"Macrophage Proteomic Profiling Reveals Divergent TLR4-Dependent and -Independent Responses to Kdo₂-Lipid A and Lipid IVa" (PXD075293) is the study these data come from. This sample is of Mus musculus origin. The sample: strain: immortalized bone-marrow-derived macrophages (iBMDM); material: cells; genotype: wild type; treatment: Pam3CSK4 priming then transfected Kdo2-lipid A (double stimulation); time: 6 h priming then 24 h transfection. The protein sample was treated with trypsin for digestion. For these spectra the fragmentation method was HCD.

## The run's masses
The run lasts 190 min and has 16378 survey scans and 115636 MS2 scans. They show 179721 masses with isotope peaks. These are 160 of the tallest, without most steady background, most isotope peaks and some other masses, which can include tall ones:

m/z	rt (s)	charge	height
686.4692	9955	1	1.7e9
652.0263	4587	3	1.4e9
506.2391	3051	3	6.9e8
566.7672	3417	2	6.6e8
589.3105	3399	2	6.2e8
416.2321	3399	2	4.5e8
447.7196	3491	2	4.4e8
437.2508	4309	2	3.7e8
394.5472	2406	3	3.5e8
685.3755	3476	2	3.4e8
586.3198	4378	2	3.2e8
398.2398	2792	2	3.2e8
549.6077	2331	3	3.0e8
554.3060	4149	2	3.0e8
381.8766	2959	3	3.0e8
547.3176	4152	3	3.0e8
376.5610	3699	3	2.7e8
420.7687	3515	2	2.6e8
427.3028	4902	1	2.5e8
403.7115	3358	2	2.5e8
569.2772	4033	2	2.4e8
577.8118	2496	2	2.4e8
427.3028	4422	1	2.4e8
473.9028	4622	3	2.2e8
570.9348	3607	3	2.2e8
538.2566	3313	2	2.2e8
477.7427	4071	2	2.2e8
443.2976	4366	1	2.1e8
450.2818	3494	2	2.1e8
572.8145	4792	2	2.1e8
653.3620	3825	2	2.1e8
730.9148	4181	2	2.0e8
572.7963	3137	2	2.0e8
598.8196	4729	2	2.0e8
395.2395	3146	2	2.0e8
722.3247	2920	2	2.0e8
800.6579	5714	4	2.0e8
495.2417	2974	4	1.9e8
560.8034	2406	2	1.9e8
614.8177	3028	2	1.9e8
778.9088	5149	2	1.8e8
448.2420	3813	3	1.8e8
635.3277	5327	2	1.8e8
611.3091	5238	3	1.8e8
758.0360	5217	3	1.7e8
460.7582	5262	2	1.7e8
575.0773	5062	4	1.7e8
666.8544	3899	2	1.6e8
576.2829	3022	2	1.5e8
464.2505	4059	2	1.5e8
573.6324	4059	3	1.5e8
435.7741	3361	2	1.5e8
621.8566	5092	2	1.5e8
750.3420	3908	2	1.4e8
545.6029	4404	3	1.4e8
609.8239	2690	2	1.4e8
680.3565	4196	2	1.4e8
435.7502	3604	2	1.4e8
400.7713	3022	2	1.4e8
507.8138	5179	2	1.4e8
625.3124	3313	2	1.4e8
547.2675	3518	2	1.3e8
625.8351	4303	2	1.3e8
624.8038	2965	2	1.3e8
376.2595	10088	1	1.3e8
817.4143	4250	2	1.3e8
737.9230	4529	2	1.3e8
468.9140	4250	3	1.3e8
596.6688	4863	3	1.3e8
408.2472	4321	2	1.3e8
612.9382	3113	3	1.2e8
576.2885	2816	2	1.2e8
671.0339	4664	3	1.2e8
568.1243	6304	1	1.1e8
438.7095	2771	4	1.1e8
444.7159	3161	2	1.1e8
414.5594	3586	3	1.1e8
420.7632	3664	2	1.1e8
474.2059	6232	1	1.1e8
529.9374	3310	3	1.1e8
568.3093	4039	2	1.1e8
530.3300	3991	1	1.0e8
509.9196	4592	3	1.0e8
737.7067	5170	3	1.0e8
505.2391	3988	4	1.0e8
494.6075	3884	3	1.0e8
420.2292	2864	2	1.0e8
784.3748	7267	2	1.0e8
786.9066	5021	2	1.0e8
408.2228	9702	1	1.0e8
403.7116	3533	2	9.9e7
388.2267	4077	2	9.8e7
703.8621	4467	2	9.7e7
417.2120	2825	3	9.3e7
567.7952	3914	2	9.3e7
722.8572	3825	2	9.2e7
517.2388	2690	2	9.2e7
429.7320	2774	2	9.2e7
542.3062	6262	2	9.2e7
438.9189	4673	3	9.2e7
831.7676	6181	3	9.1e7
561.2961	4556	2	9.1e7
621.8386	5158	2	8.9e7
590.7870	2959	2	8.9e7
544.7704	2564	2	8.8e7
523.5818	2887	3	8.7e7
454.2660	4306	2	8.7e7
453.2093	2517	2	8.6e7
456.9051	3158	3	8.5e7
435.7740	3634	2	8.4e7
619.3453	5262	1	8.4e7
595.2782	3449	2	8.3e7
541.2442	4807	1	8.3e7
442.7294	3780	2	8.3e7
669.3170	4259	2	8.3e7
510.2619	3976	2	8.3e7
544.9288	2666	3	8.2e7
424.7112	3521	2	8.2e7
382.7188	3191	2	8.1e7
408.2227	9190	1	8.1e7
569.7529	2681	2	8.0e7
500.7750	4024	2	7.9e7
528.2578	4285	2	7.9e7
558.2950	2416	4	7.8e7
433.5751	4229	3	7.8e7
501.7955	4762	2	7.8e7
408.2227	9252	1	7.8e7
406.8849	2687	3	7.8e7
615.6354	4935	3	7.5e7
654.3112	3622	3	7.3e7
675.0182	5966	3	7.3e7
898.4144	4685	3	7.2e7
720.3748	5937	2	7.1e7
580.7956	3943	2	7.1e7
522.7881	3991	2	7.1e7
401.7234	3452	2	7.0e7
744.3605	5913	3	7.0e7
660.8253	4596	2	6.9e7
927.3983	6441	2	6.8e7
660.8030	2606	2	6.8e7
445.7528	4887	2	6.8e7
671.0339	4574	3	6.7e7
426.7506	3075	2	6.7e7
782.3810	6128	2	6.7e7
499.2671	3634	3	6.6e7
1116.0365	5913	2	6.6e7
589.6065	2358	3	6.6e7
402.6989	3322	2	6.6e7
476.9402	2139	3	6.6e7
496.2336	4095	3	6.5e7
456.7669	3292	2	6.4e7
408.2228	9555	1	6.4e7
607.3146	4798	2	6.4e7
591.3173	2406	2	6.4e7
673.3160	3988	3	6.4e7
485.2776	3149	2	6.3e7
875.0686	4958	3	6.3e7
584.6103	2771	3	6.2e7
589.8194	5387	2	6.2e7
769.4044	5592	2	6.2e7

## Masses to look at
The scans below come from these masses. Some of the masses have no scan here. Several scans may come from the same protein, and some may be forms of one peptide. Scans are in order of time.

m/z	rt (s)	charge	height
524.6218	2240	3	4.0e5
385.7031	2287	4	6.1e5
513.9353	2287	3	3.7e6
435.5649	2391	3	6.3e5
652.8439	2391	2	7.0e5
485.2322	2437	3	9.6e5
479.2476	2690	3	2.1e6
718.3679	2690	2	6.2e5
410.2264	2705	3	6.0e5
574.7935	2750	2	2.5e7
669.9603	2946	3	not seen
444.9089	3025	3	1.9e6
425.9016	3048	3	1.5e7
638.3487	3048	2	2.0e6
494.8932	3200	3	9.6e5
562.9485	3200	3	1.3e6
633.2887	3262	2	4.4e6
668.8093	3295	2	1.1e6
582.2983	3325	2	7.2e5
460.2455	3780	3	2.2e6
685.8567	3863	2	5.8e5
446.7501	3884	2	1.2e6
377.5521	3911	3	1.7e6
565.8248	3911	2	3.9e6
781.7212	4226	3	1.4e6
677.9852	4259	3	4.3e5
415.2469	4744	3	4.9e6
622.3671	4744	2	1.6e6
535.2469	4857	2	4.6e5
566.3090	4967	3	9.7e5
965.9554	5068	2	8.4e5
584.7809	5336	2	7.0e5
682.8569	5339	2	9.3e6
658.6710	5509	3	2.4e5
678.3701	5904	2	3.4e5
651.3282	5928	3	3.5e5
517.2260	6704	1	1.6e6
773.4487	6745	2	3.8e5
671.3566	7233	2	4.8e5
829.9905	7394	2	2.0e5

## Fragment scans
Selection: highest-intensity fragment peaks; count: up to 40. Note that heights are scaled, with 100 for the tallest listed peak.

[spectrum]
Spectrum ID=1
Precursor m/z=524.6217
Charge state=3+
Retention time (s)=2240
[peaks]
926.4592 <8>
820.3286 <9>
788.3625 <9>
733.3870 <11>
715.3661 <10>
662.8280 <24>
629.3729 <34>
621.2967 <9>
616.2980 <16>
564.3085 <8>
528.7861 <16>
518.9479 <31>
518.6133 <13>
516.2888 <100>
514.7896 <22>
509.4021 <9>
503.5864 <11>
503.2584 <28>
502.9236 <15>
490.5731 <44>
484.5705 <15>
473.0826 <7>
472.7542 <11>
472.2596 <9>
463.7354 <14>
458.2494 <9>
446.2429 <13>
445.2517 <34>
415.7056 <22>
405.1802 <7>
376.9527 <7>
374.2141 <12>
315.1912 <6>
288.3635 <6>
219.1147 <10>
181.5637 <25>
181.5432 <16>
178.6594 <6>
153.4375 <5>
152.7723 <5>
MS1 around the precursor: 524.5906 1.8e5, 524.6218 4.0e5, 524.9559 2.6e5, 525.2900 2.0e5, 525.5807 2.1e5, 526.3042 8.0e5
Rank 1: [+57.0215]-NTKKEGDLLAAQAR, 10%; else NTKK[+57.0215]EGDLLAAQAR, 10%; else NTK[+57.0215]KEGDLLAAQAR, 10%; else NTKKE[+57.0215]GDLLAAQAR, 5%; else other, 65%
These differ only in where the modification sits.
Matched peaks, assuming the first: {"315.1912": "y6^2+", "374.2141": "y3", "415.7056": "b7^2+", "445.2517": "y4", "463.7354": "b8-NH3^2+", "516.2888": "y5", "518.6133": "p-H2O^3+", "518.9479": "p-NH3^3+", "528.7861": "b9^2+", "564.3085": "b10^2+", "629.3729": "y6", "715.3661": "b6", "926.4592": "b8-NH3"}

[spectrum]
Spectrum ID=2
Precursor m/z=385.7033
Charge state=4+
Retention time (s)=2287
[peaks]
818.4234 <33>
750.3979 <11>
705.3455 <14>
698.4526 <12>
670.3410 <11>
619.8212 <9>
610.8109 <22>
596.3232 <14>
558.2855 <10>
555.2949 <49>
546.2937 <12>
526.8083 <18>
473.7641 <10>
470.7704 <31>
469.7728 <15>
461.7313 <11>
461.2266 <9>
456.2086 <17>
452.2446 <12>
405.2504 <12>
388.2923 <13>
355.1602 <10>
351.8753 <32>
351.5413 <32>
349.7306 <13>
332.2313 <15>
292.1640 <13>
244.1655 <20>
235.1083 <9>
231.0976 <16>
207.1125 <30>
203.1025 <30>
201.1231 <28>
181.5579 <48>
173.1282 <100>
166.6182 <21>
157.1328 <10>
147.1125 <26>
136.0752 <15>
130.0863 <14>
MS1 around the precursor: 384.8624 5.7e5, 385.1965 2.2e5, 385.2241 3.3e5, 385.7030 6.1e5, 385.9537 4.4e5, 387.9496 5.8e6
Rank 1: TVTEYKIEEDGKK, 99%
Matched peaks: {"130.0863": "y1-NH3", "136.0752": "immonium Y", "147.1125": "y1", "166.6182": "y3^2+", "173.1282": "a2", "201.1231": "b2", "203.1025": "internal TE-CO", "231.0976": "internal TE", "292.1640": "internal YK", "332.2313": "y3", "405.2504": "internal YKI", "473.7641": "y8^2+", "546.2937": "y9-H2O^2+", "555.2949": "y9^2+", "558.2855": "y5-H2O", "610.8109": "y10-H2O^2+", "619.8212": "y10^2+", "670.3410": "y11^2+", "705.3455": "y6", "818.4234": "y7"}

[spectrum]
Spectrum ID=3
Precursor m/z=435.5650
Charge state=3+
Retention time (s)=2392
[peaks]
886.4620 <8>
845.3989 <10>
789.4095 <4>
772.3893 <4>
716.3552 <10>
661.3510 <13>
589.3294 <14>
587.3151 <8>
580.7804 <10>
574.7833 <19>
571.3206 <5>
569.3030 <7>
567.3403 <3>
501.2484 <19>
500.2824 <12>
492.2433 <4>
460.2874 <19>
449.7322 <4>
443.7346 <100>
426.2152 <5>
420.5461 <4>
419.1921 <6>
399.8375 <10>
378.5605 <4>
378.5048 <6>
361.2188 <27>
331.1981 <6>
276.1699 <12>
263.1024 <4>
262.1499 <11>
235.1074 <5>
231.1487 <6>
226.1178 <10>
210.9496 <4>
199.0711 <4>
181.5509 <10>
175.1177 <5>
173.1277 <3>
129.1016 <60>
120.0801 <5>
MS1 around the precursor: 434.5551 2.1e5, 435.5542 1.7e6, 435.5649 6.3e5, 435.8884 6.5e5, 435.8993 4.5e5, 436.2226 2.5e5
Rank 1: RITESEEVVSR, 99%
Matched peaks: {"175.1177": "y1", "262.1499": "y2", "361.2188": "y3", "460.2874": "y4", "500.2824": "b4", "569.3030": "b5-H2O", "571.3206": "y5-H2O", "587.3151": "b5", "589.3294": "y5", "716.3552": "b6", "845.3989": "b7"}

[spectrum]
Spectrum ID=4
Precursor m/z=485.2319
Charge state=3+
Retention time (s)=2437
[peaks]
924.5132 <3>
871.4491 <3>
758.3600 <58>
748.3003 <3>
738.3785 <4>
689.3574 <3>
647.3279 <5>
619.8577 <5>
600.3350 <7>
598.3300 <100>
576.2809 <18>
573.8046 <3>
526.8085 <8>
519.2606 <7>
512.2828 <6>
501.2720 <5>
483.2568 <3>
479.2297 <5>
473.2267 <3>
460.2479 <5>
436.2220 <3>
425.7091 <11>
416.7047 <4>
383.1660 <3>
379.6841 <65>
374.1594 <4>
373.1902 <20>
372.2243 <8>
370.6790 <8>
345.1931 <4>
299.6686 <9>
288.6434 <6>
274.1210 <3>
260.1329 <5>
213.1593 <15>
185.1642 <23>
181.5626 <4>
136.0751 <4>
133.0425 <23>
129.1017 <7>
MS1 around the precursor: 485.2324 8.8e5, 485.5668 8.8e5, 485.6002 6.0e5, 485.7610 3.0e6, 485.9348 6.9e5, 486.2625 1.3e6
Rank 1: C[+57.0215]PYKDTLGPM[+15.9949]QK, 90%
Matched peaks: {"129.1017": "y1-H2O", "133.0425": "a1", "136.0751": "immonium Y", "260.1329": "y4^2+", "288.6434": "y5^2+", "374.1594": "b6-H2O^2+", "383.1660": "b6^2+", "479.2297": "p-H2O^3+", "512.2828": "y5-CH4SO", "519.2606": "y4", "576.2809": "y5", "647.3279": "y11^2+", "689.3574": "y6", "748.3003": "b6-NH3"}

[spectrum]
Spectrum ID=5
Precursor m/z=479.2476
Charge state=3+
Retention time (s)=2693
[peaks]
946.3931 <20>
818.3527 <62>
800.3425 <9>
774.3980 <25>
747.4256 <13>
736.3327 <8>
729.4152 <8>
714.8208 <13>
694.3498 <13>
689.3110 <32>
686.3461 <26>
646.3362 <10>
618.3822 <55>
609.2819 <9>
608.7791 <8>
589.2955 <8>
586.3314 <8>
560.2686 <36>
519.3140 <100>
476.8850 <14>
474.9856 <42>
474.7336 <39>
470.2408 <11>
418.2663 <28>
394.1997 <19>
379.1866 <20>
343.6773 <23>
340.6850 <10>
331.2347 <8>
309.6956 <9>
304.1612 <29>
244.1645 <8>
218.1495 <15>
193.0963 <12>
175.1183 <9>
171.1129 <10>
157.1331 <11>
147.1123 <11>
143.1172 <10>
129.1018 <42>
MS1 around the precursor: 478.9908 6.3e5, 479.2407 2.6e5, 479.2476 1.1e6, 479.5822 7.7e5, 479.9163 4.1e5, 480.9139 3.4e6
Rank 1: KQSTDEEVTSLAK, 99%
Matched peaks: {"129.1018": "y1-H2O", "147.1123": "y1", "218.1495": "y2", "309.6956": "y6^2+", "331.2347": "y3", "418.2663": "y4", "519.3140": "y5", "560.2686": "b5", "618.3822": "y6", "689.3110": "b6", "729.4152": "y7-H2O", "747.4256": "y7", "800.3425": "b7-H2O", "818.3527": "b7"}

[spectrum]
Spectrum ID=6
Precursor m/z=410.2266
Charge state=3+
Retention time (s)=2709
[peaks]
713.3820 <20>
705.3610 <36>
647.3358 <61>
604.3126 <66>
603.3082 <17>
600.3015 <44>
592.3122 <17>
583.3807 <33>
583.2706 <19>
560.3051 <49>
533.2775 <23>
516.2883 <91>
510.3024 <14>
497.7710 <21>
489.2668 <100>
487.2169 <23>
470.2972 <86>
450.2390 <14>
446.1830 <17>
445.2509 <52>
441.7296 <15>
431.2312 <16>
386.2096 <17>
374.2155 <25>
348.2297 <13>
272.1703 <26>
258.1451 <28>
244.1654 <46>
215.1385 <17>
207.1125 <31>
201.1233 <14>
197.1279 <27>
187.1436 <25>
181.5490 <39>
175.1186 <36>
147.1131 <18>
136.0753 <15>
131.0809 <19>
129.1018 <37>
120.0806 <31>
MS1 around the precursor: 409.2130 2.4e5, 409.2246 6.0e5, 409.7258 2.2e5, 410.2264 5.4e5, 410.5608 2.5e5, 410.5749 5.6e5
Rank 1: KEGD[+57.0215]LLAAQAR, 55%; else KE[+57.0215]GDLLAAQAR, 15%; else other, 30%
These differ only in where the modification sits.
Matched peaks, assuming the first: {"175.1186": "y1", "258.1451": "b2", "374.2155": "y3", "445.2509": "y4", "487.2169": "b4", "516.2883": "y5", "583.2706": "b5-NH3", "600.3015": "b5", "713.3820": "b6"}

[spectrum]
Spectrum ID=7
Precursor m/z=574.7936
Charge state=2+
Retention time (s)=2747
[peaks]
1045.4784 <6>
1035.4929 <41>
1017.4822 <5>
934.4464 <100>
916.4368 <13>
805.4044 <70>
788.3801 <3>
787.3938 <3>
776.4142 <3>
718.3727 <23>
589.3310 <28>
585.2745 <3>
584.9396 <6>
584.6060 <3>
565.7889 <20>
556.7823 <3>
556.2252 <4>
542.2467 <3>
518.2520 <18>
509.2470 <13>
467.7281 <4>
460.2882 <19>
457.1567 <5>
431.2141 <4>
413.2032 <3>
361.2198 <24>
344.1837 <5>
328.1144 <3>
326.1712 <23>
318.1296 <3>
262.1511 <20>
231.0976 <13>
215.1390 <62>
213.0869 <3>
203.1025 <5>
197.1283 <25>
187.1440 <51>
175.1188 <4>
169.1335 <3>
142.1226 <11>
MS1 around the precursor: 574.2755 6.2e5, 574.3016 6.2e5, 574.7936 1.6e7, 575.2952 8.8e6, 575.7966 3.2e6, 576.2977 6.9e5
Compared with scan 3, this peptide measures about 156.10 Da lighter. The peaks in common include that scan's y1, y2, y3, y4 and y5. Moved by the same mass: that scan's b4 to 344.1837 (b3 here), b5 to 431.2141 (b4 here).
Rank 1: ITESEEVVSR, 99%
Matched peaks: {"175.1188": "y1", "187.1440": "a2", "197.1283": "b2-H2O", "203.1025": "internal TE-CO", "213.0869": "internal TE-H2O", "215.1390": "b2", "231.0976": "internal TE", "262.1511": "y2", "318.1296": "internal TES", "326.1712": "b3-H2O", "344.1837": "b3", "361.2198": "y3", "413.2032": "b4-H2O", "431.2141": "b4", "460.2882": "y4", "467.7281": "y8^2+", "509.2470": "y9-H2O^2+", "518.2520": "y9^2+", "542.2467": "b5-H2O", "565.7889": "p-H2O^2+", "589.3310": "y5", "718.3727": "y6", "787.3938": "y7-H2O", "805.4044": "y7", "916.4368": "y8-H2O", "934.4464": "y8", "1017.4822": "y9-H2O", "1035.4929": "y9"}

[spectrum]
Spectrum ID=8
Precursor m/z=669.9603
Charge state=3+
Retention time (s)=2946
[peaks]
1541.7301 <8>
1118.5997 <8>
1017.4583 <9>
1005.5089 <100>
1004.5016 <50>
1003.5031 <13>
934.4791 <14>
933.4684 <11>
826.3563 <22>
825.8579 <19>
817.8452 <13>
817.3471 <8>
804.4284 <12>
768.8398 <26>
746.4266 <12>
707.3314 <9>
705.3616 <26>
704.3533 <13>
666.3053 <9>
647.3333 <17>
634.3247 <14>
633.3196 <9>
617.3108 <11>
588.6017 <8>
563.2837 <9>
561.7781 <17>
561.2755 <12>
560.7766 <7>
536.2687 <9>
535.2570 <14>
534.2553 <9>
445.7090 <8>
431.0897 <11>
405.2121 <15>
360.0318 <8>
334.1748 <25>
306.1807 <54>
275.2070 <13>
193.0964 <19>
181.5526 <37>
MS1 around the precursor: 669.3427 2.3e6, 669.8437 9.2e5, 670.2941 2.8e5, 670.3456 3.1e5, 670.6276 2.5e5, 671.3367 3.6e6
Rank 1: EDLNC[+57.0215]QEEEDPM[+15.9949]NKLK, 60%; else other, 40%
Matched peaks: {"588.6017": "y14^3+", "746.4266": "y6", "768.8398": "y12^2+", "817.3471": "y13-NH3^2+", "817.8452": "y13-NH3^2+ iso1", "825.8579": "y13^2+", "826.3563": "y13^2+ iso1"}

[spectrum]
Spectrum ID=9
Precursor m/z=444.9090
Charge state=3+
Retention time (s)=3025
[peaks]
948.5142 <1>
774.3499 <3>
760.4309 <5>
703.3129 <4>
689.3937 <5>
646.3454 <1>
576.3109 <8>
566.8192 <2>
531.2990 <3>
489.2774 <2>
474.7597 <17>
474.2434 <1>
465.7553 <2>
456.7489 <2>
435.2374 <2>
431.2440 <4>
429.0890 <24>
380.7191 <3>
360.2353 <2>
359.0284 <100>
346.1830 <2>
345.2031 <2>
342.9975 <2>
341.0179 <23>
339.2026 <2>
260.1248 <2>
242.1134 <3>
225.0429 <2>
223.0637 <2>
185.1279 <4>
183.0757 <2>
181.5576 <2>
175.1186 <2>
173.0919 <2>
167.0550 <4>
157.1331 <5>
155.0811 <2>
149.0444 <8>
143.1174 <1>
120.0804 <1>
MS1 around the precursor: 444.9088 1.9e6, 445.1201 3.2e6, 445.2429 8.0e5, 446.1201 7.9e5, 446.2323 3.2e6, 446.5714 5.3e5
Rank 1: EAALSTALSEK[+57.0215]R, 85%; else other, 15%
Matched peaks: {"173.0919": "a2", "175.1186": "y1", "183.0757": "b2-H2O", "242.1134": "internal STA-H2O", "260.1248": "internal STA", "345.2031": "y5^2+", "360.2353": "y2", "380.7191": "y6^2+", "431.2440": "y7^2+", "465.7553": "y8-H2O^2+", "474.7597": "y8^2+", "489.2774": "y3", "531.2990": "y9^2+", "566.8192": "y10^2+", "576.3109": "y4", "689.3937": "y5", "760.4309": "y6", "948.5142": "y8"}

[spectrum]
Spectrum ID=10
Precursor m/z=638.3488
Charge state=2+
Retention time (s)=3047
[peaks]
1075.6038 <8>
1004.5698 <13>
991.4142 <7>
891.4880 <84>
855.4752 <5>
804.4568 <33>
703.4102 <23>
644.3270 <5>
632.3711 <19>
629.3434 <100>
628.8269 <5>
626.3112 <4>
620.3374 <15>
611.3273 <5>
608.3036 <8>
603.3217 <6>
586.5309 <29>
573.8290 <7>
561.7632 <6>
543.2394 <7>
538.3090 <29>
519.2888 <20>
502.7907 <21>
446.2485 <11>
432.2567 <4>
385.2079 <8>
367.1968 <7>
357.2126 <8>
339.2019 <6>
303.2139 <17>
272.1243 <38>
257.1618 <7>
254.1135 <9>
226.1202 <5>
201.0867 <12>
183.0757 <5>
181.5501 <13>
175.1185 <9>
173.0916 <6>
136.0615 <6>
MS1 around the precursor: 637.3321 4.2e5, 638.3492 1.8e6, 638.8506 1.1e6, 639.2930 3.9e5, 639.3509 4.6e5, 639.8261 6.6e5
Relative to scan 9, the neutral mass is about 57.02 Da lighter. Recurring here: scan 9's y1. Shifted by that mass: scan 9's y2 to 303.2139, y3 to 432.2567, y4 to 519.2888, y5 to 632.3711, y6 to 703.4102.
Rank 1: EAALSTALSEKR, 99%
Matched peaks: {"173.0916": "a2", "175.1185": "y1", "183.0757": "b2-H2O", "201.0867": "b2", "254.1135": "b3-H2O", "272.1243": "b3", "303.2139": "y2", "357.2126": "a4", "367.1968": "b4-H2O", "385.2079": "b4", "432.2567": "y3", "446.2485": "y8^2+", "502.7907": "y9^2+", "519.2888": "y4", "538.3090": "y10^2+", "573.8290": "y11^2+", "626.3112": "b7-H2O", "629.3434": "p-H2O^2+", "632.3711": "y5", "644.3270": "b7", "703.4102": "y6", "804.4568": "y7", "891.4880": "y8", "1004.5698": "y9", "1075.6038": "y10"}

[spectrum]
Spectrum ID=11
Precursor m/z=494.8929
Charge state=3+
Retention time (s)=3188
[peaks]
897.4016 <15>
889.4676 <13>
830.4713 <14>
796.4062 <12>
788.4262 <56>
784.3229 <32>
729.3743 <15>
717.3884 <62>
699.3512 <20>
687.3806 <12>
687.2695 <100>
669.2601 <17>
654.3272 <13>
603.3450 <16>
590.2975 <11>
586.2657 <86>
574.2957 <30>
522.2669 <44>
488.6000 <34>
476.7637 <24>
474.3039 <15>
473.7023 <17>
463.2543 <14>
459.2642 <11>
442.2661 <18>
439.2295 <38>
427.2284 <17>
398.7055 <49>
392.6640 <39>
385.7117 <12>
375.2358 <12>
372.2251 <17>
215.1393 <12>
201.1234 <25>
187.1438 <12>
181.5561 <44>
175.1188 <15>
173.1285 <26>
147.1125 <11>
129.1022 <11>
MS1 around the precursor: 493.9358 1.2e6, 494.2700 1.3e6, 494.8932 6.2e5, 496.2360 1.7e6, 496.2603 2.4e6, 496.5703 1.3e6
Rank 1: RQN[+0.9840]GDDPLM[+15.9949]TYR, 75%; else other, 25%
Matched peaks: {"175.1188": "y1", "392.6640": "b7^2+", "398.7055": "y6^2+", "439.2295": "y3", "522.2669": "y4-CH4SO", "586.2657": "y4", "669.2601": "b6-H2O", "687.2695": "b6", "699.3512": "y5", "784.3229": "b7", "796.4062": "y6", "897.4016": "b8"}

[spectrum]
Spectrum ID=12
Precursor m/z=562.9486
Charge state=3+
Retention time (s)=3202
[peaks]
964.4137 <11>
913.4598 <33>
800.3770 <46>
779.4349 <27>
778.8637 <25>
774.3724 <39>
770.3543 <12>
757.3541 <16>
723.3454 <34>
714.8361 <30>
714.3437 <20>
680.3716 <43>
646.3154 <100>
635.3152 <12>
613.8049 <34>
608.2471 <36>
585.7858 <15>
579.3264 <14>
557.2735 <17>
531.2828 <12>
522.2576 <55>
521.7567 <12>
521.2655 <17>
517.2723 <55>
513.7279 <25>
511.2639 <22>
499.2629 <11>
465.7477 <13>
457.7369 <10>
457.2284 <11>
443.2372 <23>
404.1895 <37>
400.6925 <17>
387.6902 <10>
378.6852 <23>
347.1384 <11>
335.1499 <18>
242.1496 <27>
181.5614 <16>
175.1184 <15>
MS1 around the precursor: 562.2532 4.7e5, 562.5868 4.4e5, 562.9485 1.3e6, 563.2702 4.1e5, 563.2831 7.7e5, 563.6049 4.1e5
Rank 1: LQEK[+57.0215]EDLQELNDR, 30%; else LQEKE[+57.0215]DLQELNDR, 15%; else LQE[+57.0215]KEDLQELNDR, 15%; else LQEKED[+57.0215]LQELNDR, 10%; else other, 30%
These differ only in where the modification sits.
Matched peaks, assuming the first: {"175.1184": "y1", "242.1496": "b2", "378.6852": "y6-H2O^2+", "387.6902": "y6^2+", "400.6925": "b6^2+", "404.1895": "y3", "499.2629": "y4-H2O", "517.2723": "y4", "521.2655": "b8^2+", "557.2735": "p-NH3^3+", "585.7858": "b9^2+", "646.3154": "y5", "714.3437": "y11-H2O^2+", "714.8361": "y11-NH3^2+", "723.3454": "y11^2+", "774.3724": "y6", "778.8637": "y12-NH3^2+", "800.3770": "b6", "913.4598": "b7"}

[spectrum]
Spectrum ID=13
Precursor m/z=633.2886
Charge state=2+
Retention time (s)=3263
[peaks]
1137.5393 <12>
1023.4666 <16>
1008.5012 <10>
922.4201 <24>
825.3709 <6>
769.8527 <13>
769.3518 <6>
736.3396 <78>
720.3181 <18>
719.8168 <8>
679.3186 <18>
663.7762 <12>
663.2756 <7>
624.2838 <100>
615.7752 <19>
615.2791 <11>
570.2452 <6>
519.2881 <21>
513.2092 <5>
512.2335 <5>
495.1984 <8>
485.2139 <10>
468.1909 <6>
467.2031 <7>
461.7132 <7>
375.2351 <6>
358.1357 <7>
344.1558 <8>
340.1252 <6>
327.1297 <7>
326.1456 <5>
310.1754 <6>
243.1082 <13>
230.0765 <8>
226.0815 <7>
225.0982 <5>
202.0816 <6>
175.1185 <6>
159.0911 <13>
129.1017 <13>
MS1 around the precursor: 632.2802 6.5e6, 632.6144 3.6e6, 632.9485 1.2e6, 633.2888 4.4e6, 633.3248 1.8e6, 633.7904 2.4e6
Rank 1: QNTWGC[+57.0215]GSSLR, 99%
Matched peaks: {"159.0911": "immonium W", "175.1185": "y1", "225.0982": "b2-H2O", "226.0815": "b2-NH3", "243.1082": "b2", "326.1456": "b3-H2O", "327.1297": "b3-NH3", "344.1558": "b3", "375.2351": "y3", "461.7132": "y8^2+", "512.2335": "y9^2+", "513.2092": "b4-NH3", "519.2881": "y5", "624.2838": "p-H2O^2+", "679.3186": "y6", "736.3396": "y7", "922.4201": "y8", "1023.4666": "y9"}

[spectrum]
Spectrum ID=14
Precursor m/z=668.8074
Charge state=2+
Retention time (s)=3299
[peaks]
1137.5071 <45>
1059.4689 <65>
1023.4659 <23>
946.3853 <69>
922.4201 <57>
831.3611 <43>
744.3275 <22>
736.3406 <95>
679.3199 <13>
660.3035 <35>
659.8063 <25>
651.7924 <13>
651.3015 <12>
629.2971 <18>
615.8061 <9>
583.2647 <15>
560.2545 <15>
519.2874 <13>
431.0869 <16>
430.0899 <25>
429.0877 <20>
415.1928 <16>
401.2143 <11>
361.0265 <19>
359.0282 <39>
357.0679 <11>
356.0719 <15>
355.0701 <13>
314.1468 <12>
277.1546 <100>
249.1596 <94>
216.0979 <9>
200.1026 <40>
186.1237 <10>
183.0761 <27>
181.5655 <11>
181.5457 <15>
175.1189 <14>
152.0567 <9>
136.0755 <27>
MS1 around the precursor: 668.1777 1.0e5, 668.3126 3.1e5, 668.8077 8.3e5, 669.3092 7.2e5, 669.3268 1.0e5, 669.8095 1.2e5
Against scan 13, this peptide measures about 71.04 Da heavier. Shared peaks include that scan's y1, y5, y6, y7, y8 and y9. Moved by the same mass: that scan's b2 to 314.1468 (b3 here), b3 to 415.1928 (b4 here).
Rank 1: AQNTWGC[+57.0215]GSSLR, 99%
Matched peaks: {"175.1189": "y1", "183.0761": "b2-NH3", "200.1026": "b2", "314.1468": "b3", "415.1928": "b4", "519.2874": "y5", "560.2545": "y10-H2O^2+", "583.2647": "b5-H2O", "659.8063": "p-H2O^2+", "660.3035": "p-H2O^2+ iso1", "679.3199": "y6", "736.3406": "y7", "922.4201": "y8", "1023.4659": "y9", "1137.5071": "y10"}

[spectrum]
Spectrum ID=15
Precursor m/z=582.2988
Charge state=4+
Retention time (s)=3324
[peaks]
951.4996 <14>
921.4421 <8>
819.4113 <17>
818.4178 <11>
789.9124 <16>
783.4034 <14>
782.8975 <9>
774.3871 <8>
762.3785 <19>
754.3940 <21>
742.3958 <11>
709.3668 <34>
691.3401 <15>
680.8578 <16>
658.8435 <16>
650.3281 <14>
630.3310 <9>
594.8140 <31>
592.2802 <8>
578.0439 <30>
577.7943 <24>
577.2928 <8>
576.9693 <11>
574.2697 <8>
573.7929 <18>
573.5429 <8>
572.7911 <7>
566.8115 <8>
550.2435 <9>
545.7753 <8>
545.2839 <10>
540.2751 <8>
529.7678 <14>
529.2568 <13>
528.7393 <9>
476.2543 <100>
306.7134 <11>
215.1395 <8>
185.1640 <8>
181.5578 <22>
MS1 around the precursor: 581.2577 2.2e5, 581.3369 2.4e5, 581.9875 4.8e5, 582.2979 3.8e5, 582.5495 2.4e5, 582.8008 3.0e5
Rank 1: KTC[+57.0215]TTVAFTQVNSEDK[+57.0215]GALAK, 20%; else KTC[+57.0215]TTVAFTQVNSE[+57.0215]DKGALAK, 10%; else KTC[+57.0215]TTVAFTQVNSED[+57.0215]KGALAK, 5%; else other, 65%
These differ only in where the modification sits.
Matched peaks, assuming the first: {"545.2839": "y10^2+", "574.2697": "b5-H2O", "577.7943": "p-H2O^4+", "578.0439": "p-NH3^4+", "592.2802": "b5", "594.8140": "y11^2+", "650.3281": "y12-NH3^2+", "658.8435": "y12^2+", "691.3401": "b6", "709.3668": "y13^2+", "762.3785": "b7", "774.3871": "y14-NH3^2+", "782.8975": "y14^2+", "783.4034": "y14^2+ iso1", "818.4178": "y15^2+"}

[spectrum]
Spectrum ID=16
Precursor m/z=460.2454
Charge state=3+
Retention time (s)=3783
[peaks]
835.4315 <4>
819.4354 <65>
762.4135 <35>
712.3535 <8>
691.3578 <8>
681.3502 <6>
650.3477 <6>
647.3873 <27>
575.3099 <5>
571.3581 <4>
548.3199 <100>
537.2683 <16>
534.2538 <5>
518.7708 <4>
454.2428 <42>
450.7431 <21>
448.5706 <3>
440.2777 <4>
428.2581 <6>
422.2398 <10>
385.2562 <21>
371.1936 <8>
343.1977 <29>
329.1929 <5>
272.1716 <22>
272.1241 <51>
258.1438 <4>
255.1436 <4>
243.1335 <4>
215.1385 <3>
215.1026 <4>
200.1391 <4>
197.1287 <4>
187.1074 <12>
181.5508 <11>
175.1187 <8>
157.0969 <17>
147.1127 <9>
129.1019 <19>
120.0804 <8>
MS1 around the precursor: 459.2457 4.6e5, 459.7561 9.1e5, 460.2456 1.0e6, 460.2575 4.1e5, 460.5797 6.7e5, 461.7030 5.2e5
Rank 1: QTLKEELDFQK, 99%
Matched peaks: {"120.0804": "immonium F", "129.1019": "y1-H2O", "147.1127": "y1", "258.1438": "y2-NH3", "343.1977": "b3", "422.2398": "y3", "454.2428": "p-H2O^3+", "518.7708": "y8^2+", "537.2683": "y4", "575.3099": "y9^2+", "650.3477": "y5", "712.3535": "b6-NH3"}

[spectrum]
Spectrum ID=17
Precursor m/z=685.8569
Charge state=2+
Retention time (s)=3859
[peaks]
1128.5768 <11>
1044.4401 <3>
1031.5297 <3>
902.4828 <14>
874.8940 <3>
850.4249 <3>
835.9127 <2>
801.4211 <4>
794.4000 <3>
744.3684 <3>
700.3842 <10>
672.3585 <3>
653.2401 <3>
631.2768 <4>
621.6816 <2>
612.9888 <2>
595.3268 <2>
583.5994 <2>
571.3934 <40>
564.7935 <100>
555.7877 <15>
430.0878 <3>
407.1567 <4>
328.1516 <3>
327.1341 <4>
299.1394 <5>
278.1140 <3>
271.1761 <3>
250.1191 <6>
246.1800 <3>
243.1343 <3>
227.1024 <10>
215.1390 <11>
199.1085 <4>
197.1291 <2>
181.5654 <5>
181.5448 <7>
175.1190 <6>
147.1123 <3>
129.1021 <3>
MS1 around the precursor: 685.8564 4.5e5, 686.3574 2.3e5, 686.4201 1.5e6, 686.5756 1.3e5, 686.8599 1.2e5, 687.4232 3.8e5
Rank 1: EIPETTPVEEVK, 99%
Matched peaks: {"129.1021": "y1-H2O", "147.1123": "y1", "197.1291": "internal PV", "199.1085": "internal TP", "215.1390": "a2", "227.1024": "internal PE", "243.1343": "b2", "246.1800": "y2", "328.1516": "internal PET", "555.7877": "y10-H2O^2+", "564.7935": "y10^2+", "700.3842": "y6", "801.4211": "y7", "902.4828": "y8", "1031.5297": "y9", "1128.5768": "y10"}

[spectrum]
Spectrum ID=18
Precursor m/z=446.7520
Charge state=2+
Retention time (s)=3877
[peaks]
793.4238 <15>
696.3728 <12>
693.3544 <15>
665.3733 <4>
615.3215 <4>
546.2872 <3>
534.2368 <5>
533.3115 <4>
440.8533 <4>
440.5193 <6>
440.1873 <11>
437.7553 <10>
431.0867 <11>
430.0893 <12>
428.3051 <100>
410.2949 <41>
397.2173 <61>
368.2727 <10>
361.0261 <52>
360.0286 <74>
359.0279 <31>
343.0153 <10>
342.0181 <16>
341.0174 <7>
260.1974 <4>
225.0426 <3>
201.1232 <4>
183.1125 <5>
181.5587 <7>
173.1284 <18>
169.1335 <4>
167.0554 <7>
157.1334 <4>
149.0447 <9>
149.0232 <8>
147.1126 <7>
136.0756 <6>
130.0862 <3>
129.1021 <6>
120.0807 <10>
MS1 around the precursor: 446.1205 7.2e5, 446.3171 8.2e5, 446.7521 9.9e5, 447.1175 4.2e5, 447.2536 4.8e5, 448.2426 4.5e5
Rank 1: VPYC[+57.0215]IIK, 98%
Matched peaks: {"129.1021": "y1-H2O", "130.0862": "y1-NH3", "136.0756": "immonium Y", "147.1126": "y1", "169.1335": "a2", "260.1974": "y2", "397.2173": "y6^2+", "533.3115": "y4", "696.3728": "y5", "793.4238": "y6"}

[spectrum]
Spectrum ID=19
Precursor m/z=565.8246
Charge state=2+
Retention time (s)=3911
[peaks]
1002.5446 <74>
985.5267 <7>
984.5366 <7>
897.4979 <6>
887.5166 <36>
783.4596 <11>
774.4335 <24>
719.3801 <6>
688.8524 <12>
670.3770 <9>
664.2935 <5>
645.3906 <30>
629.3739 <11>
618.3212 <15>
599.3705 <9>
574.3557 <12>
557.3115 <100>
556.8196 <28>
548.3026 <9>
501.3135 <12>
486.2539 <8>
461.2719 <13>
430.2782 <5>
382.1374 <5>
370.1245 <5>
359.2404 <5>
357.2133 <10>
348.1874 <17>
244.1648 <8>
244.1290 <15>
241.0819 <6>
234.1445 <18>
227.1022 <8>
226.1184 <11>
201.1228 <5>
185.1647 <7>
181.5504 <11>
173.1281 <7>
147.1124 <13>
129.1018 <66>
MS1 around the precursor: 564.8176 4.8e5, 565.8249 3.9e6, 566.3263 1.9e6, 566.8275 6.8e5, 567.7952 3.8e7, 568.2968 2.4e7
Rank 1: KDLEALLNSK, 99%
Matched peaks: {"129.1018": "y1-H2O", "147.1124": "y1", "226.1184": "b2-H2O", "227.1022": "b2-NH3", "234.1445": "y2", "244.1290": "b2", "348.1874": "y3", "357.2133": "b3", "461.2719": "y4", "486.2539": "b4", "556.8196": "p-H2O^2+", "557.3115": "p-NH3^2+", "574.3557": "y5", "645.3906": "y6", "670.3770": "b6", "774.4335": "y7", "783.4596": "b7", "887.5166": "y8", "897.4979": "b8", "984.5366": "b9", "985.5267": "y9-NH3", "1002.5446": "y9"}

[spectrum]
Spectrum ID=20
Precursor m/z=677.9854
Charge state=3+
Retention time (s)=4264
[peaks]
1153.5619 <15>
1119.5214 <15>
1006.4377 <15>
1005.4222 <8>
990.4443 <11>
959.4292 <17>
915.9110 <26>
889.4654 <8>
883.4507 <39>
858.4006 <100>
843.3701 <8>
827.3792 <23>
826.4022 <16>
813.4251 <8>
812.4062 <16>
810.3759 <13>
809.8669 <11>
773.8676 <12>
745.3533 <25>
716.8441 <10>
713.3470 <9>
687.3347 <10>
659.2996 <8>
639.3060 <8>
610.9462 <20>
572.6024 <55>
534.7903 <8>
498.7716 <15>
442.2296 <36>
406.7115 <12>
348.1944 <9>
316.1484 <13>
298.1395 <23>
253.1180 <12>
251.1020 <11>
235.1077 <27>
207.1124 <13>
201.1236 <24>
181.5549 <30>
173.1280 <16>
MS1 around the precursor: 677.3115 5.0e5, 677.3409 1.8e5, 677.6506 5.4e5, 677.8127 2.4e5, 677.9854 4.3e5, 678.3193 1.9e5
Rank 1: LSDPEGGVEEEPFHTIM[+15.9949]K picked at isotope +1, 80%; else other, 20%
Matched peaks: {"173.1280": "a2", "201.1236": "b2", "298.1395": "b3-H2O", "316.1484": "b3", "572.6024": "y15^3+", "610.9462": "y16^3+", "716.8441": "y12^2+", "745.3533": "y13^2+", "809.8669": "y14^2+", "810.3759": "y14^2+ iso1", "826.4022": "y15-CH4SO^2+", "858.4006": "y15^2+", "889.4654": "y7", "915.9110": "y16^2+", "959.4292": "y17^2+"}

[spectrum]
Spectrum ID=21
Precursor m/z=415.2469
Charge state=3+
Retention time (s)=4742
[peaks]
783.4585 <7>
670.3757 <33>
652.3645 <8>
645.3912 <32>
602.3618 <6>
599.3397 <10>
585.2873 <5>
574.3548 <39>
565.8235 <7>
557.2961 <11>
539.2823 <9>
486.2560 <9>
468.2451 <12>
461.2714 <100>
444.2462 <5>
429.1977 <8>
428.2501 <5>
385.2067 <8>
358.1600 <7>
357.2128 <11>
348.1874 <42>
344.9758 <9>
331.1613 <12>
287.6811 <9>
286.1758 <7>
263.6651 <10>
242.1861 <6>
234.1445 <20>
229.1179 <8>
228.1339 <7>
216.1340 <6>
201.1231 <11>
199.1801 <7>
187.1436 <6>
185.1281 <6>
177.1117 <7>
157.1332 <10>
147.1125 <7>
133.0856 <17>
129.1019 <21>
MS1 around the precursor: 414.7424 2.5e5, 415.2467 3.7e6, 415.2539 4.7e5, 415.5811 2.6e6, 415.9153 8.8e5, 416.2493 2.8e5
Against scan 19, this peptide measures about 113.08 Da heavier. Shared peaks include scan 19's y1, y2, y3, y4, y5 and y6. Moved by the same mass: that scan's b2 to 357.2128 (b3 here), b4 to 599.3397 (b5 here), b6 to 783.4585 (b7 here).
Rank 1: LKDLEALLNSK, 98%
Matched peaks: {"129.1019": "y1-H2O", "147.1125": "y1", "157.1332": "internal AL-CO", "185.1281": "internal AL", "201.1231": "internal DL-CO", "216.1340": "y2-H2O", "228.1339": "internal LN", "229.1179": "internal DL", "234.1445": "y2", "242.1861": "b2", "287.6811": "y5^2+", "331.1613": "y3-NH3", "348.1874": "y3", "357.2128": "b3", "358.1600": "internal DLE", "428.2501": "internal LLNS", "429.1977": "internal DLEA", "444.2462": "y4-NH3", "461.2714": "y4", "486.2560": "internal KDLE", "565.8235": "y10^2+", "574.3548": "y5", "599.3397": "b5", "645.3912": "y6", "652.3645": "b6-H2O", "670.3757": "b6", "783.4585": "b7"}

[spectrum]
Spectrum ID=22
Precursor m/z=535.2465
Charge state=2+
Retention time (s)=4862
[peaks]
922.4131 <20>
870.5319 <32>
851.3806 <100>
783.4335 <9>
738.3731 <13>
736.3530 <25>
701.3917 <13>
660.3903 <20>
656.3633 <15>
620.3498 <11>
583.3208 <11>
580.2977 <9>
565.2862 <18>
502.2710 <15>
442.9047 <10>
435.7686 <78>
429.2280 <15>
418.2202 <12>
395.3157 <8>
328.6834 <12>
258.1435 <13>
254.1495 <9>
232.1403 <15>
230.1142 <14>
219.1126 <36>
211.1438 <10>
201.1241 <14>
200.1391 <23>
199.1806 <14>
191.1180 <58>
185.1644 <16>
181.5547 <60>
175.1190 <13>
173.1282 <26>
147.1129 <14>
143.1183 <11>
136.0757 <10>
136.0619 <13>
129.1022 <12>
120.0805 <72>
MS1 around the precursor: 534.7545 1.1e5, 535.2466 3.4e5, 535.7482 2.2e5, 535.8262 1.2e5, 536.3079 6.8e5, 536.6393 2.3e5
Rank 1: FADGNFWGR, 99%
Matched peaks: {"120.0805": "immonium F", "175.1190": "y1", "191.1180": "a2", "219.1126": "b2", "232.1403": "y2", "418.2202": "y3", "565.2862": "y4", "736.3530": "y6", "851.3806": "y7", "922.4131": "y8"}

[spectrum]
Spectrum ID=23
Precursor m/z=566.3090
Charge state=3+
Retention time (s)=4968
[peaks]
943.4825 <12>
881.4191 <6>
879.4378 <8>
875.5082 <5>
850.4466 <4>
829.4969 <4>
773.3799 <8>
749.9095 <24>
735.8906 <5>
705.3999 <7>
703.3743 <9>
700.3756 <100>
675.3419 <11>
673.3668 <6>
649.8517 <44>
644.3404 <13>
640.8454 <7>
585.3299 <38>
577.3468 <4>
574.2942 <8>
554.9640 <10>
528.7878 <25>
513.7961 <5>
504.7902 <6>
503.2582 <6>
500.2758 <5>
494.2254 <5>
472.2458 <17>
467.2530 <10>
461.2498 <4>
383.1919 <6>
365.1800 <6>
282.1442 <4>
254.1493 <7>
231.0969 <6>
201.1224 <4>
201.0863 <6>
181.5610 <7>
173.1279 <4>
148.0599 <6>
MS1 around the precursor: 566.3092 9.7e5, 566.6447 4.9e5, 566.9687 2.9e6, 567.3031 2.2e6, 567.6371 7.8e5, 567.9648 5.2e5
Rank 1: VHNLLQLGFTAQEAR, 90%
Matched peaks: {"503.2582": "y4", "574.2942": "y5", "577.3468": "b5", "675.3419": "y6", "705.3999": "b6", "875.5082": "b8", "879.4378": "y8"}

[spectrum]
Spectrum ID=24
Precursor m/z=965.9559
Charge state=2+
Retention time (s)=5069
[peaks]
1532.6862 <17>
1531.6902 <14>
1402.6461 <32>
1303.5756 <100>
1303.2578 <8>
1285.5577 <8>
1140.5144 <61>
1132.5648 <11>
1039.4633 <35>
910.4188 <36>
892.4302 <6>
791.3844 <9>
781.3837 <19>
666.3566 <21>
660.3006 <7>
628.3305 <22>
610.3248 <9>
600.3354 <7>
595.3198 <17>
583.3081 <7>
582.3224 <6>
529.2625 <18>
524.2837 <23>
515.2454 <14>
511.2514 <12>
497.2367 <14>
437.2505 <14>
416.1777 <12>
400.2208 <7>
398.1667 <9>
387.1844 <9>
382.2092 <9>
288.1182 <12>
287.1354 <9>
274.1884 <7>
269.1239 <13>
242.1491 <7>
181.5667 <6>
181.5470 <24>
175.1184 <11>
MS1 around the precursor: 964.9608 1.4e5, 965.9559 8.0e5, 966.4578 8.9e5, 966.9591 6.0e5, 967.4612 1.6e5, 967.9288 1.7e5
Rank 1: GAISAEVYTEEDAASYVR, 99%
Matched peaks: {"175.1184": "y1", "242.1491": "b3", "274.1884": "y2", "288.1182": "internal SAE", "382.2092": "b5-H2O", "387.1844": "internal SAEV", "400.2208": "b5", "437.2505": "y3", "511.2514": "b6-H2O", "524.2837": "y4", "529.2625": "b6", "595.3198": "y5", "600.3354": "a7", "610.3248": "b7-H2O", "628.3305": "b7", "666.3566": "y6", "781.3837": "y7", "791.3844": "b8", "892.4302": "b9", "910.4188": "y8", "1039.4633": "y9", "1140.5144": "y10", "1285.5577": "y11-H2O", "1303.5756": "y11", "1402.6461": "y12", "1531.6902": "y13", "1532.6862": "y13 iso1"}

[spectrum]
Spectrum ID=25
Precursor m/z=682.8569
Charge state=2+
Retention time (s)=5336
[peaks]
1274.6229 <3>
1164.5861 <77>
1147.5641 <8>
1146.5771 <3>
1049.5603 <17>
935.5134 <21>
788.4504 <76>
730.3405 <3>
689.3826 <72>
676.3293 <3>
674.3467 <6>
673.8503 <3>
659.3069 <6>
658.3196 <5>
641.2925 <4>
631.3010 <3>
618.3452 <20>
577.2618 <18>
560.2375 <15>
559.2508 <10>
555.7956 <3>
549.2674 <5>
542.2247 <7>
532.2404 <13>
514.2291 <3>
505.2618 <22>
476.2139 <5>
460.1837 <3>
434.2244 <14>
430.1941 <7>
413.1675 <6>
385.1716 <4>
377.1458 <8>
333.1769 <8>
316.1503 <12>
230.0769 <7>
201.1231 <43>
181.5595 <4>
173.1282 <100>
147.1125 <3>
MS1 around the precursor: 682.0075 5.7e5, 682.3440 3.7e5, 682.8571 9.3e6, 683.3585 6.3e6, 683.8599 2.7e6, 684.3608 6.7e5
Rank 1: TVDNFVALATGEK, 99%
Matched peaks: {"147.1125": "y1", "173.1282": "a2", "201.1231": "b2", "230.0769": "internal DN", "316.1503": "b3", "333.1769": "y3", "377.1458": "internal DNF", "413.1675": "b4-NH3", "430.1941": "b4", "434.2244": "y4", "476.2139": "internal VDNF", "505.2618": "y5", "549.2674": "a5", "559.2508": "b5-H2O", "560.2375": "b5-NH3", "577.2618": "b5", "618.3452": "y6", "658.3196": "b6-H2O", "659.3069": "b6-NH3", "673.8503": "p-H2O^2+", "674.3467": "p-NH3^2+", "676.3293": "b6", "689.3826": "y7", "730.3405": "b7-NH3", "788.4504": "y8", "935.5134": "y9", "1049.5603": "y10", "1146.5771": "y11-H2O", "1147.5641": "y11-NH3", "1164.5861": "y11"}

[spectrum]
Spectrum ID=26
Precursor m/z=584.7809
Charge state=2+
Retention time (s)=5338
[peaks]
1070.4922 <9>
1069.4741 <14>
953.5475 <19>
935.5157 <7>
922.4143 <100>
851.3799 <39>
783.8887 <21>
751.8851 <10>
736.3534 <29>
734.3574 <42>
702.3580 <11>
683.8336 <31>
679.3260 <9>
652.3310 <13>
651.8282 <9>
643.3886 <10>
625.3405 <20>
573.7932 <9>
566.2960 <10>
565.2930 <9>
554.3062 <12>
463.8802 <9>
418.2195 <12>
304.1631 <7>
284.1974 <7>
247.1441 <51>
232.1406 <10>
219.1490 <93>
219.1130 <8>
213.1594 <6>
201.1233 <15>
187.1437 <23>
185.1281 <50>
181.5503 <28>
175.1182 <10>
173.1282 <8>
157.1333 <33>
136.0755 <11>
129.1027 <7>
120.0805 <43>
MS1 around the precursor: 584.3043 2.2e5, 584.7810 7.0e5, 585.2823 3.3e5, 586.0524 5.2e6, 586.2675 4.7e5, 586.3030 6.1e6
Compared with scan 22, the neutral mass is about 99.07 Da heavier. Shared peaks include scan 22's y1, y2, y3, y4, y6, y7 and y8.
Rank 1: VFADGNFWGR, 99%
Matched peaks: {"120.0805": "immonium F", "175.1182": "y1", "219.1130": "internal FA", "219.1490": "a2", "232.1406": "y2", "247.1441": "b2", "418.2195": "y3", "565.2930": "y4", "679.3260": "y5", "736.3534": "y6", "851.3799": "y7", "922.4143": "y8", "1069.4741": "y9"}

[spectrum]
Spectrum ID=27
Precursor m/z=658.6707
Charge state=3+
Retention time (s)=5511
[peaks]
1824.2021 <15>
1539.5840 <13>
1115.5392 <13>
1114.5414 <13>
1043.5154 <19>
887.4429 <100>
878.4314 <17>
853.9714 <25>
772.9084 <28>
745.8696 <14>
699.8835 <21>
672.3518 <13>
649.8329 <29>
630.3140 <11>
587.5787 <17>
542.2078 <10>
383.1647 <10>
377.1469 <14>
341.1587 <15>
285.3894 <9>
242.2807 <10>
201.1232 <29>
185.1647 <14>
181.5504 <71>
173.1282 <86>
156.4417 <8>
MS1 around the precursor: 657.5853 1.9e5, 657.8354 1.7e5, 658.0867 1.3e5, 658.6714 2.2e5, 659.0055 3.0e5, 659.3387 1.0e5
Rank 1: TVDNFVALATGEK[+57.0215]GFGYK, 25%; else TVDNFVALATGE[+57.0215]KGFGYK, 10%; else other, 65%
These differ only in where the modification sits.
Matched peaks, assuming the first: {"173.1282": "a2", "201.1232": "b2", "377.1469": "internal DNF", "772.9084": "y14^2+", "878.4314": "y16-H2O^2+", "887.4429": "y16^2+", "1043.5154": "y9", "1114.5414": "y10", "1115.5392": "y10 iso1"}

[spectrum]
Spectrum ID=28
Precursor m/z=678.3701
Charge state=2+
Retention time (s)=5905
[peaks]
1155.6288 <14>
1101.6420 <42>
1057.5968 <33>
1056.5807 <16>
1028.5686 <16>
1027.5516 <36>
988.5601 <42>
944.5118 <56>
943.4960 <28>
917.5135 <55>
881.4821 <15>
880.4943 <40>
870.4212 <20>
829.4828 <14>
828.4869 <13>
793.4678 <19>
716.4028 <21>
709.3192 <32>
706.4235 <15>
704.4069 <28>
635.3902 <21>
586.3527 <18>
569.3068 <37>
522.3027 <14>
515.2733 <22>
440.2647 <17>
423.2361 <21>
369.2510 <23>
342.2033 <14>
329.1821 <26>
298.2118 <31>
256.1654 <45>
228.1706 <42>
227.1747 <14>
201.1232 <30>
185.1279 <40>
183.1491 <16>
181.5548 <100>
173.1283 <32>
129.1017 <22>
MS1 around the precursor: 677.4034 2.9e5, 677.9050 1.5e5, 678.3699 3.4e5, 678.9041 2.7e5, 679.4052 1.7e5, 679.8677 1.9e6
Rank 1: SIQFSSALVFTR, 99%
Matched peaks: {"173.1283": "a2", "201.1232": "b2", "329.1821": "b3", "423.2361": "y3", "522.3027": "y4", "569.3068": "y10-H2O^2+", "635.3902": "y5", "706.4235": "y6", "793.4678": "y7", "880.4943": "y8", "1027.5516": "y9", "1155.6288": "y10"}

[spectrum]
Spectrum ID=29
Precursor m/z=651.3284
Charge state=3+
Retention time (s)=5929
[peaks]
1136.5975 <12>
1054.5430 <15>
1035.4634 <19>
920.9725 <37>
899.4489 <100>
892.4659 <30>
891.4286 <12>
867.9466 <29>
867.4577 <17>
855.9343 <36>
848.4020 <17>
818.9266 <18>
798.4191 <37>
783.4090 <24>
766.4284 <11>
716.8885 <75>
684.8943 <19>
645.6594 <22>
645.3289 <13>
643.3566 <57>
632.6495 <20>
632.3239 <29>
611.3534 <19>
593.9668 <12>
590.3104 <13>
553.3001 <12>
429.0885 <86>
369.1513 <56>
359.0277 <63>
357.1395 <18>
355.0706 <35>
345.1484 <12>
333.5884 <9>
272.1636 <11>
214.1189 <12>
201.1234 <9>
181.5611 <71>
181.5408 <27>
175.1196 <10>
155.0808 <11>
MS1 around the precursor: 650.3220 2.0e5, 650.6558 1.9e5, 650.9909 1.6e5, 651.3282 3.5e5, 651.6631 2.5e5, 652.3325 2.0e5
Rank 1: GPSDYFGEIALLM[+15.9949]NRPR, 80%; else GPSDYFGEIALLMNRP[+15.9949]R, 10%
These differ only in where the modification sits.
Matched peaks, assuming the first: {"155.0808": "b2", "175.1196": "y1", "214.1189": "a3", "357.1395": "b4", "611.3534": "y11-CH4SO^2+", "632.3239": "y16^3+", "643.3566": "y11^2+", "645.3289": "p-H2O^3+", "645.6594": "p-H2O^3+ iso1", "684.8943": "y12-CH4SO^2+", "716.8885": "y12^2+", "798.4191": "y13^2+", "855.9343": "y14^2+", "899.4489": "y15^2+"}

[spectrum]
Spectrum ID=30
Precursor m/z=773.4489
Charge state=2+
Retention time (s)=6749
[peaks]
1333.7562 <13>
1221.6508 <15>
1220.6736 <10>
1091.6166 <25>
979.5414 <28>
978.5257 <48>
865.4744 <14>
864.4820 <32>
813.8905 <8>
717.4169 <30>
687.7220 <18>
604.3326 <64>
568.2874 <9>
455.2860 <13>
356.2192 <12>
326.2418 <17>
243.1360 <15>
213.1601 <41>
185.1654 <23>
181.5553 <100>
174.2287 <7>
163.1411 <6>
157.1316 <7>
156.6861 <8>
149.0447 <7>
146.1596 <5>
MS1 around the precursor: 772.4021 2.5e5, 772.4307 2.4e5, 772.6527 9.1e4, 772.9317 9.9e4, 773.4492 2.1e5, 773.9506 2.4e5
Rank 1: VLLELNFLPTTGTK, 99%
Matched peaks: {"185.1654": "a2", "213.1601": "b2", "243.1360": "internal LE", "326.2418": "b3", "356.2192": "internal LLE", "455.2860": "b4", "604.3326": "y6", "717.4169": "y7", "864.4820": "y8", "978.5257": "y9", "1091.6166": "y10", "1220.6736": "y11", "1333.7562": "y12"}

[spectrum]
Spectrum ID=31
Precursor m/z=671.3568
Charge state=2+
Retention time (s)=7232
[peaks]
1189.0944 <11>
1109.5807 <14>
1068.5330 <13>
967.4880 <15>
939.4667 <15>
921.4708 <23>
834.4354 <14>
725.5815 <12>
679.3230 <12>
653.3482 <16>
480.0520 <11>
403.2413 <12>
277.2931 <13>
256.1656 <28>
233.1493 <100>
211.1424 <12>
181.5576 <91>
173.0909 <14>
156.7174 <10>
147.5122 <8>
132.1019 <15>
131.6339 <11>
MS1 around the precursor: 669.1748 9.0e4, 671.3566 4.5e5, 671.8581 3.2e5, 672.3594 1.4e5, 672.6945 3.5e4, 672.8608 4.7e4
Rank 1: VGVFSYGSGLAATL, 90%
Matched peaks: {"132.1019": "y1", "173.0909": "internal AT", "233.1493": "y2", "256.1656": "b3", "834.4354": "y9-H2O", "921.4708": "y10-H2O", "967.4880": "b10", "1068.5330": "y11-H2O"}

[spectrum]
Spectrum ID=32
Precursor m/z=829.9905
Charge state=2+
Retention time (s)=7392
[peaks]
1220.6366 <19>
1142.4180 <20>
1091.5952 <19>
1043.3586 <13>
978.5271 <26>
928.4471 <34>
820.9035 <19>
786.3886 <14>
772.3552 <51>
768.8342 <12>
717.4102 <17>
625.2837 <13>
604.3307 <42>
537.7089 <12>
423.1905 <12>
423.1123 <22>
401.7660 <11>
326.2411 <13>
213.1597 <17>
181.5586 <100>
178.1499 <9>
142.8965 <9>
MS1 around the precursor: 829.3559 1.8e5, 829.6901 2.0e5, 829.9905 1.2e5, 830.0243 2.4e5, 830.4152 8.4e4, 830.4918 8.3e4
Compared with scan 30, the neutral mass is about 113.08 Da heavier. Shared peaks include scan 30's y6, y7, y9 and y10. Moved by the same mass: scan 30's b2 to 326.2411 (b3 here).
Rank 1: LVLLELNFLPTTGTK, 99%
Matched peaks: {"213.1597": "b2", "326.2411": "b3", "604.3307": "y6", "717.4102": "y7", "978.5271": "y9", "1091.5952": "y10", "1220.6366": "y11"}

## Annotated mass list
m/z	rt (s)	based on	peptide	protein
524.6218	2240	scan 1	[+57.0215]-NTKKEGDLLAAQAR (only a guess)	Lmna, if the peptide is right
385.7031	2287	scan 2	TVTEYKIEEDGKK	Eif3g
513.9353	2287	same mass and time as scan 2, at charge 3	TVTEYKIEEDGKK	Eif3g
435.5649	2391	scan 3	RITESEEVVSR	Lmna
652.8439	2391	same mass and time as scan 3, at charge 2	RITESEEVVSR	Lmna
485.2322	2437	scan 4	C[+57.0215]PYKDTLGPM[+15.9949]QK	Eif3g
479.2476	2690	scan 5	KQSTDEEVTSLAK	Tcea1
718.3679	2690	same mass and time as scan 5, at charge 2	KQSTDEEVTSLAK	Tcea1
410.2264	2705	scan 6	KEGD[+57.0215]LLAAQAR (uncertain)	Lmna, if the peptide is right
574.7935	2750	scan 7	ITESEEVVSR	Lmna
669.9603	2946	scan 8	EDLNC[+57.0215]QEEEDPM[+15.9949]NKLK (uncertain)	Eif3g, if the peptide is right
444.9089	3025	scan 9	EAALSTALSEK[+57.0215]R	Lmna
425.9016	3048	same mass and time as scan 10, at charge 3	EAALSTALSEKR	Lmna
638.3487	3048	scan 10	EAALSTALSEKR	Lmna
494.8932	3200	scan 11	RQN[+0.9840]GDDPLM[+15.9949]TYR (uncertain)	Lmna, if the peptide is right
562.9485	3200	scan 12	LQEK[+57.0215]EDLQELNDR (only a guess)	Lmna, if the peptide is right
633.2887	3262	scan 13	QNTWGC[+57.0215]GSSLR	Lmna
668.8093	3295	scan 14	AQNTWGC[+57.0215]GSSLR	Lmna
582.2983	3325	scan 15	KTC[+57.0215]TTVAFTQVNSEDK[+57.0215]GALAK (only a guess)	Rpl7a, if the peptide is right
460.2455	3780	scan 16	QTLKEELDFQK	Lmna
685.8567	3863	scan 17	EIPETTPVEEVK	Larp4
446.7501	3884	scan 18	VPYC[+57.0215]IIK	Rpl7a
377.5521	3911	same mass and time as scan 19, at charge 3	KDLEALLNSK	Lmna
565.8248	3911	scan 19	KDLEALLNSK	Lmna
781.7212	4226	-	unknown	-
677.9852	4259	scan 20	LSDPEGGVEEEPFHTIM[+15.9949]K picked at isotope +1 (uncertain)	Ncapd2, if the peptide is right
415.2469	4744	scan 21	LKDLEALLNSK	Lmna
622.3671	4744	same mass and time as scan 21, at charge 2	LKDLEALLNSK	Lmna
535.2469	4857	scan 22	FADGNFWGR	Oat
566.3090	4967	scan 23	VHNLLQLGFTAQEAR	Nub1
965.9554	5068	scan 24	GAISAEVYTEEDAASYVR	Prkar1a
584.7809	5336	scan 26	VFADGNFWGR	Oat
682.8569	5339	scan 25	TVDNFVALATGEK	Ppib
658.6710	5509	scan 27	TVDNFVALATGEK[+57.0215]GFGYK (only a guess)	Ppib, if the peptide is right
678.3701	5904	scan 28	SIQFSSALVFTR	Glmp
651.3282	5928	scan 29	GPSDYFGEIALLM[+15.9949]NRPR (site uncertain)	Prkar1a
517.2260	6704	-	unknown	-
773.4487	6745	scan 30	VLLELNFLPTTGTK	Psmd8
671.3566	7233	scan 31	VGVFSYGSGLAATL	Hmgcs1
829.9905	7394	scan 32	LVLLELNFLPTTGTK	Psmd8

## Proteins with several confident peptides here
- Scans 2 and 4: 2 peptides of Eukaryotic translation initiation factor 3 subunit G (Eif3g, Q9Z1D1). These scans cover residues 66-78 and 169-180 of its 320 residues. Scan 8 may belong here too.
- Scans 3, 7, 9, 10, 13, 14, 16, 19 and 21: 8 peptides of Prelamin-A/C (Lmna, P48678). These scans cover residues 62-72, 134-156, 198-208 and 516-527 of its 665 residues. Scans 1, 6, 11 and 12 may belong here too.
- Scans 22 and 26: 2 peptides of Ornithine aminotransferase, mitochondrial (Oat, P29758). These scans cover residues 171-180 of its 439 residues.
- Scans 24 and 29: 2 peptides of cAMP-dependent protein kinase type I-alpha regulatory subunit (Prkar1a, Q9DBC7). These scans cover residues 98-115 and 319-335 of its 381 residues.
- Scans 30 and 32: 2 peptides of 26S proteasome non-ATPase regulatory subunit 8 (Psmd8, Q9CX56). These scans cover residues 124-138 of its 353 residues.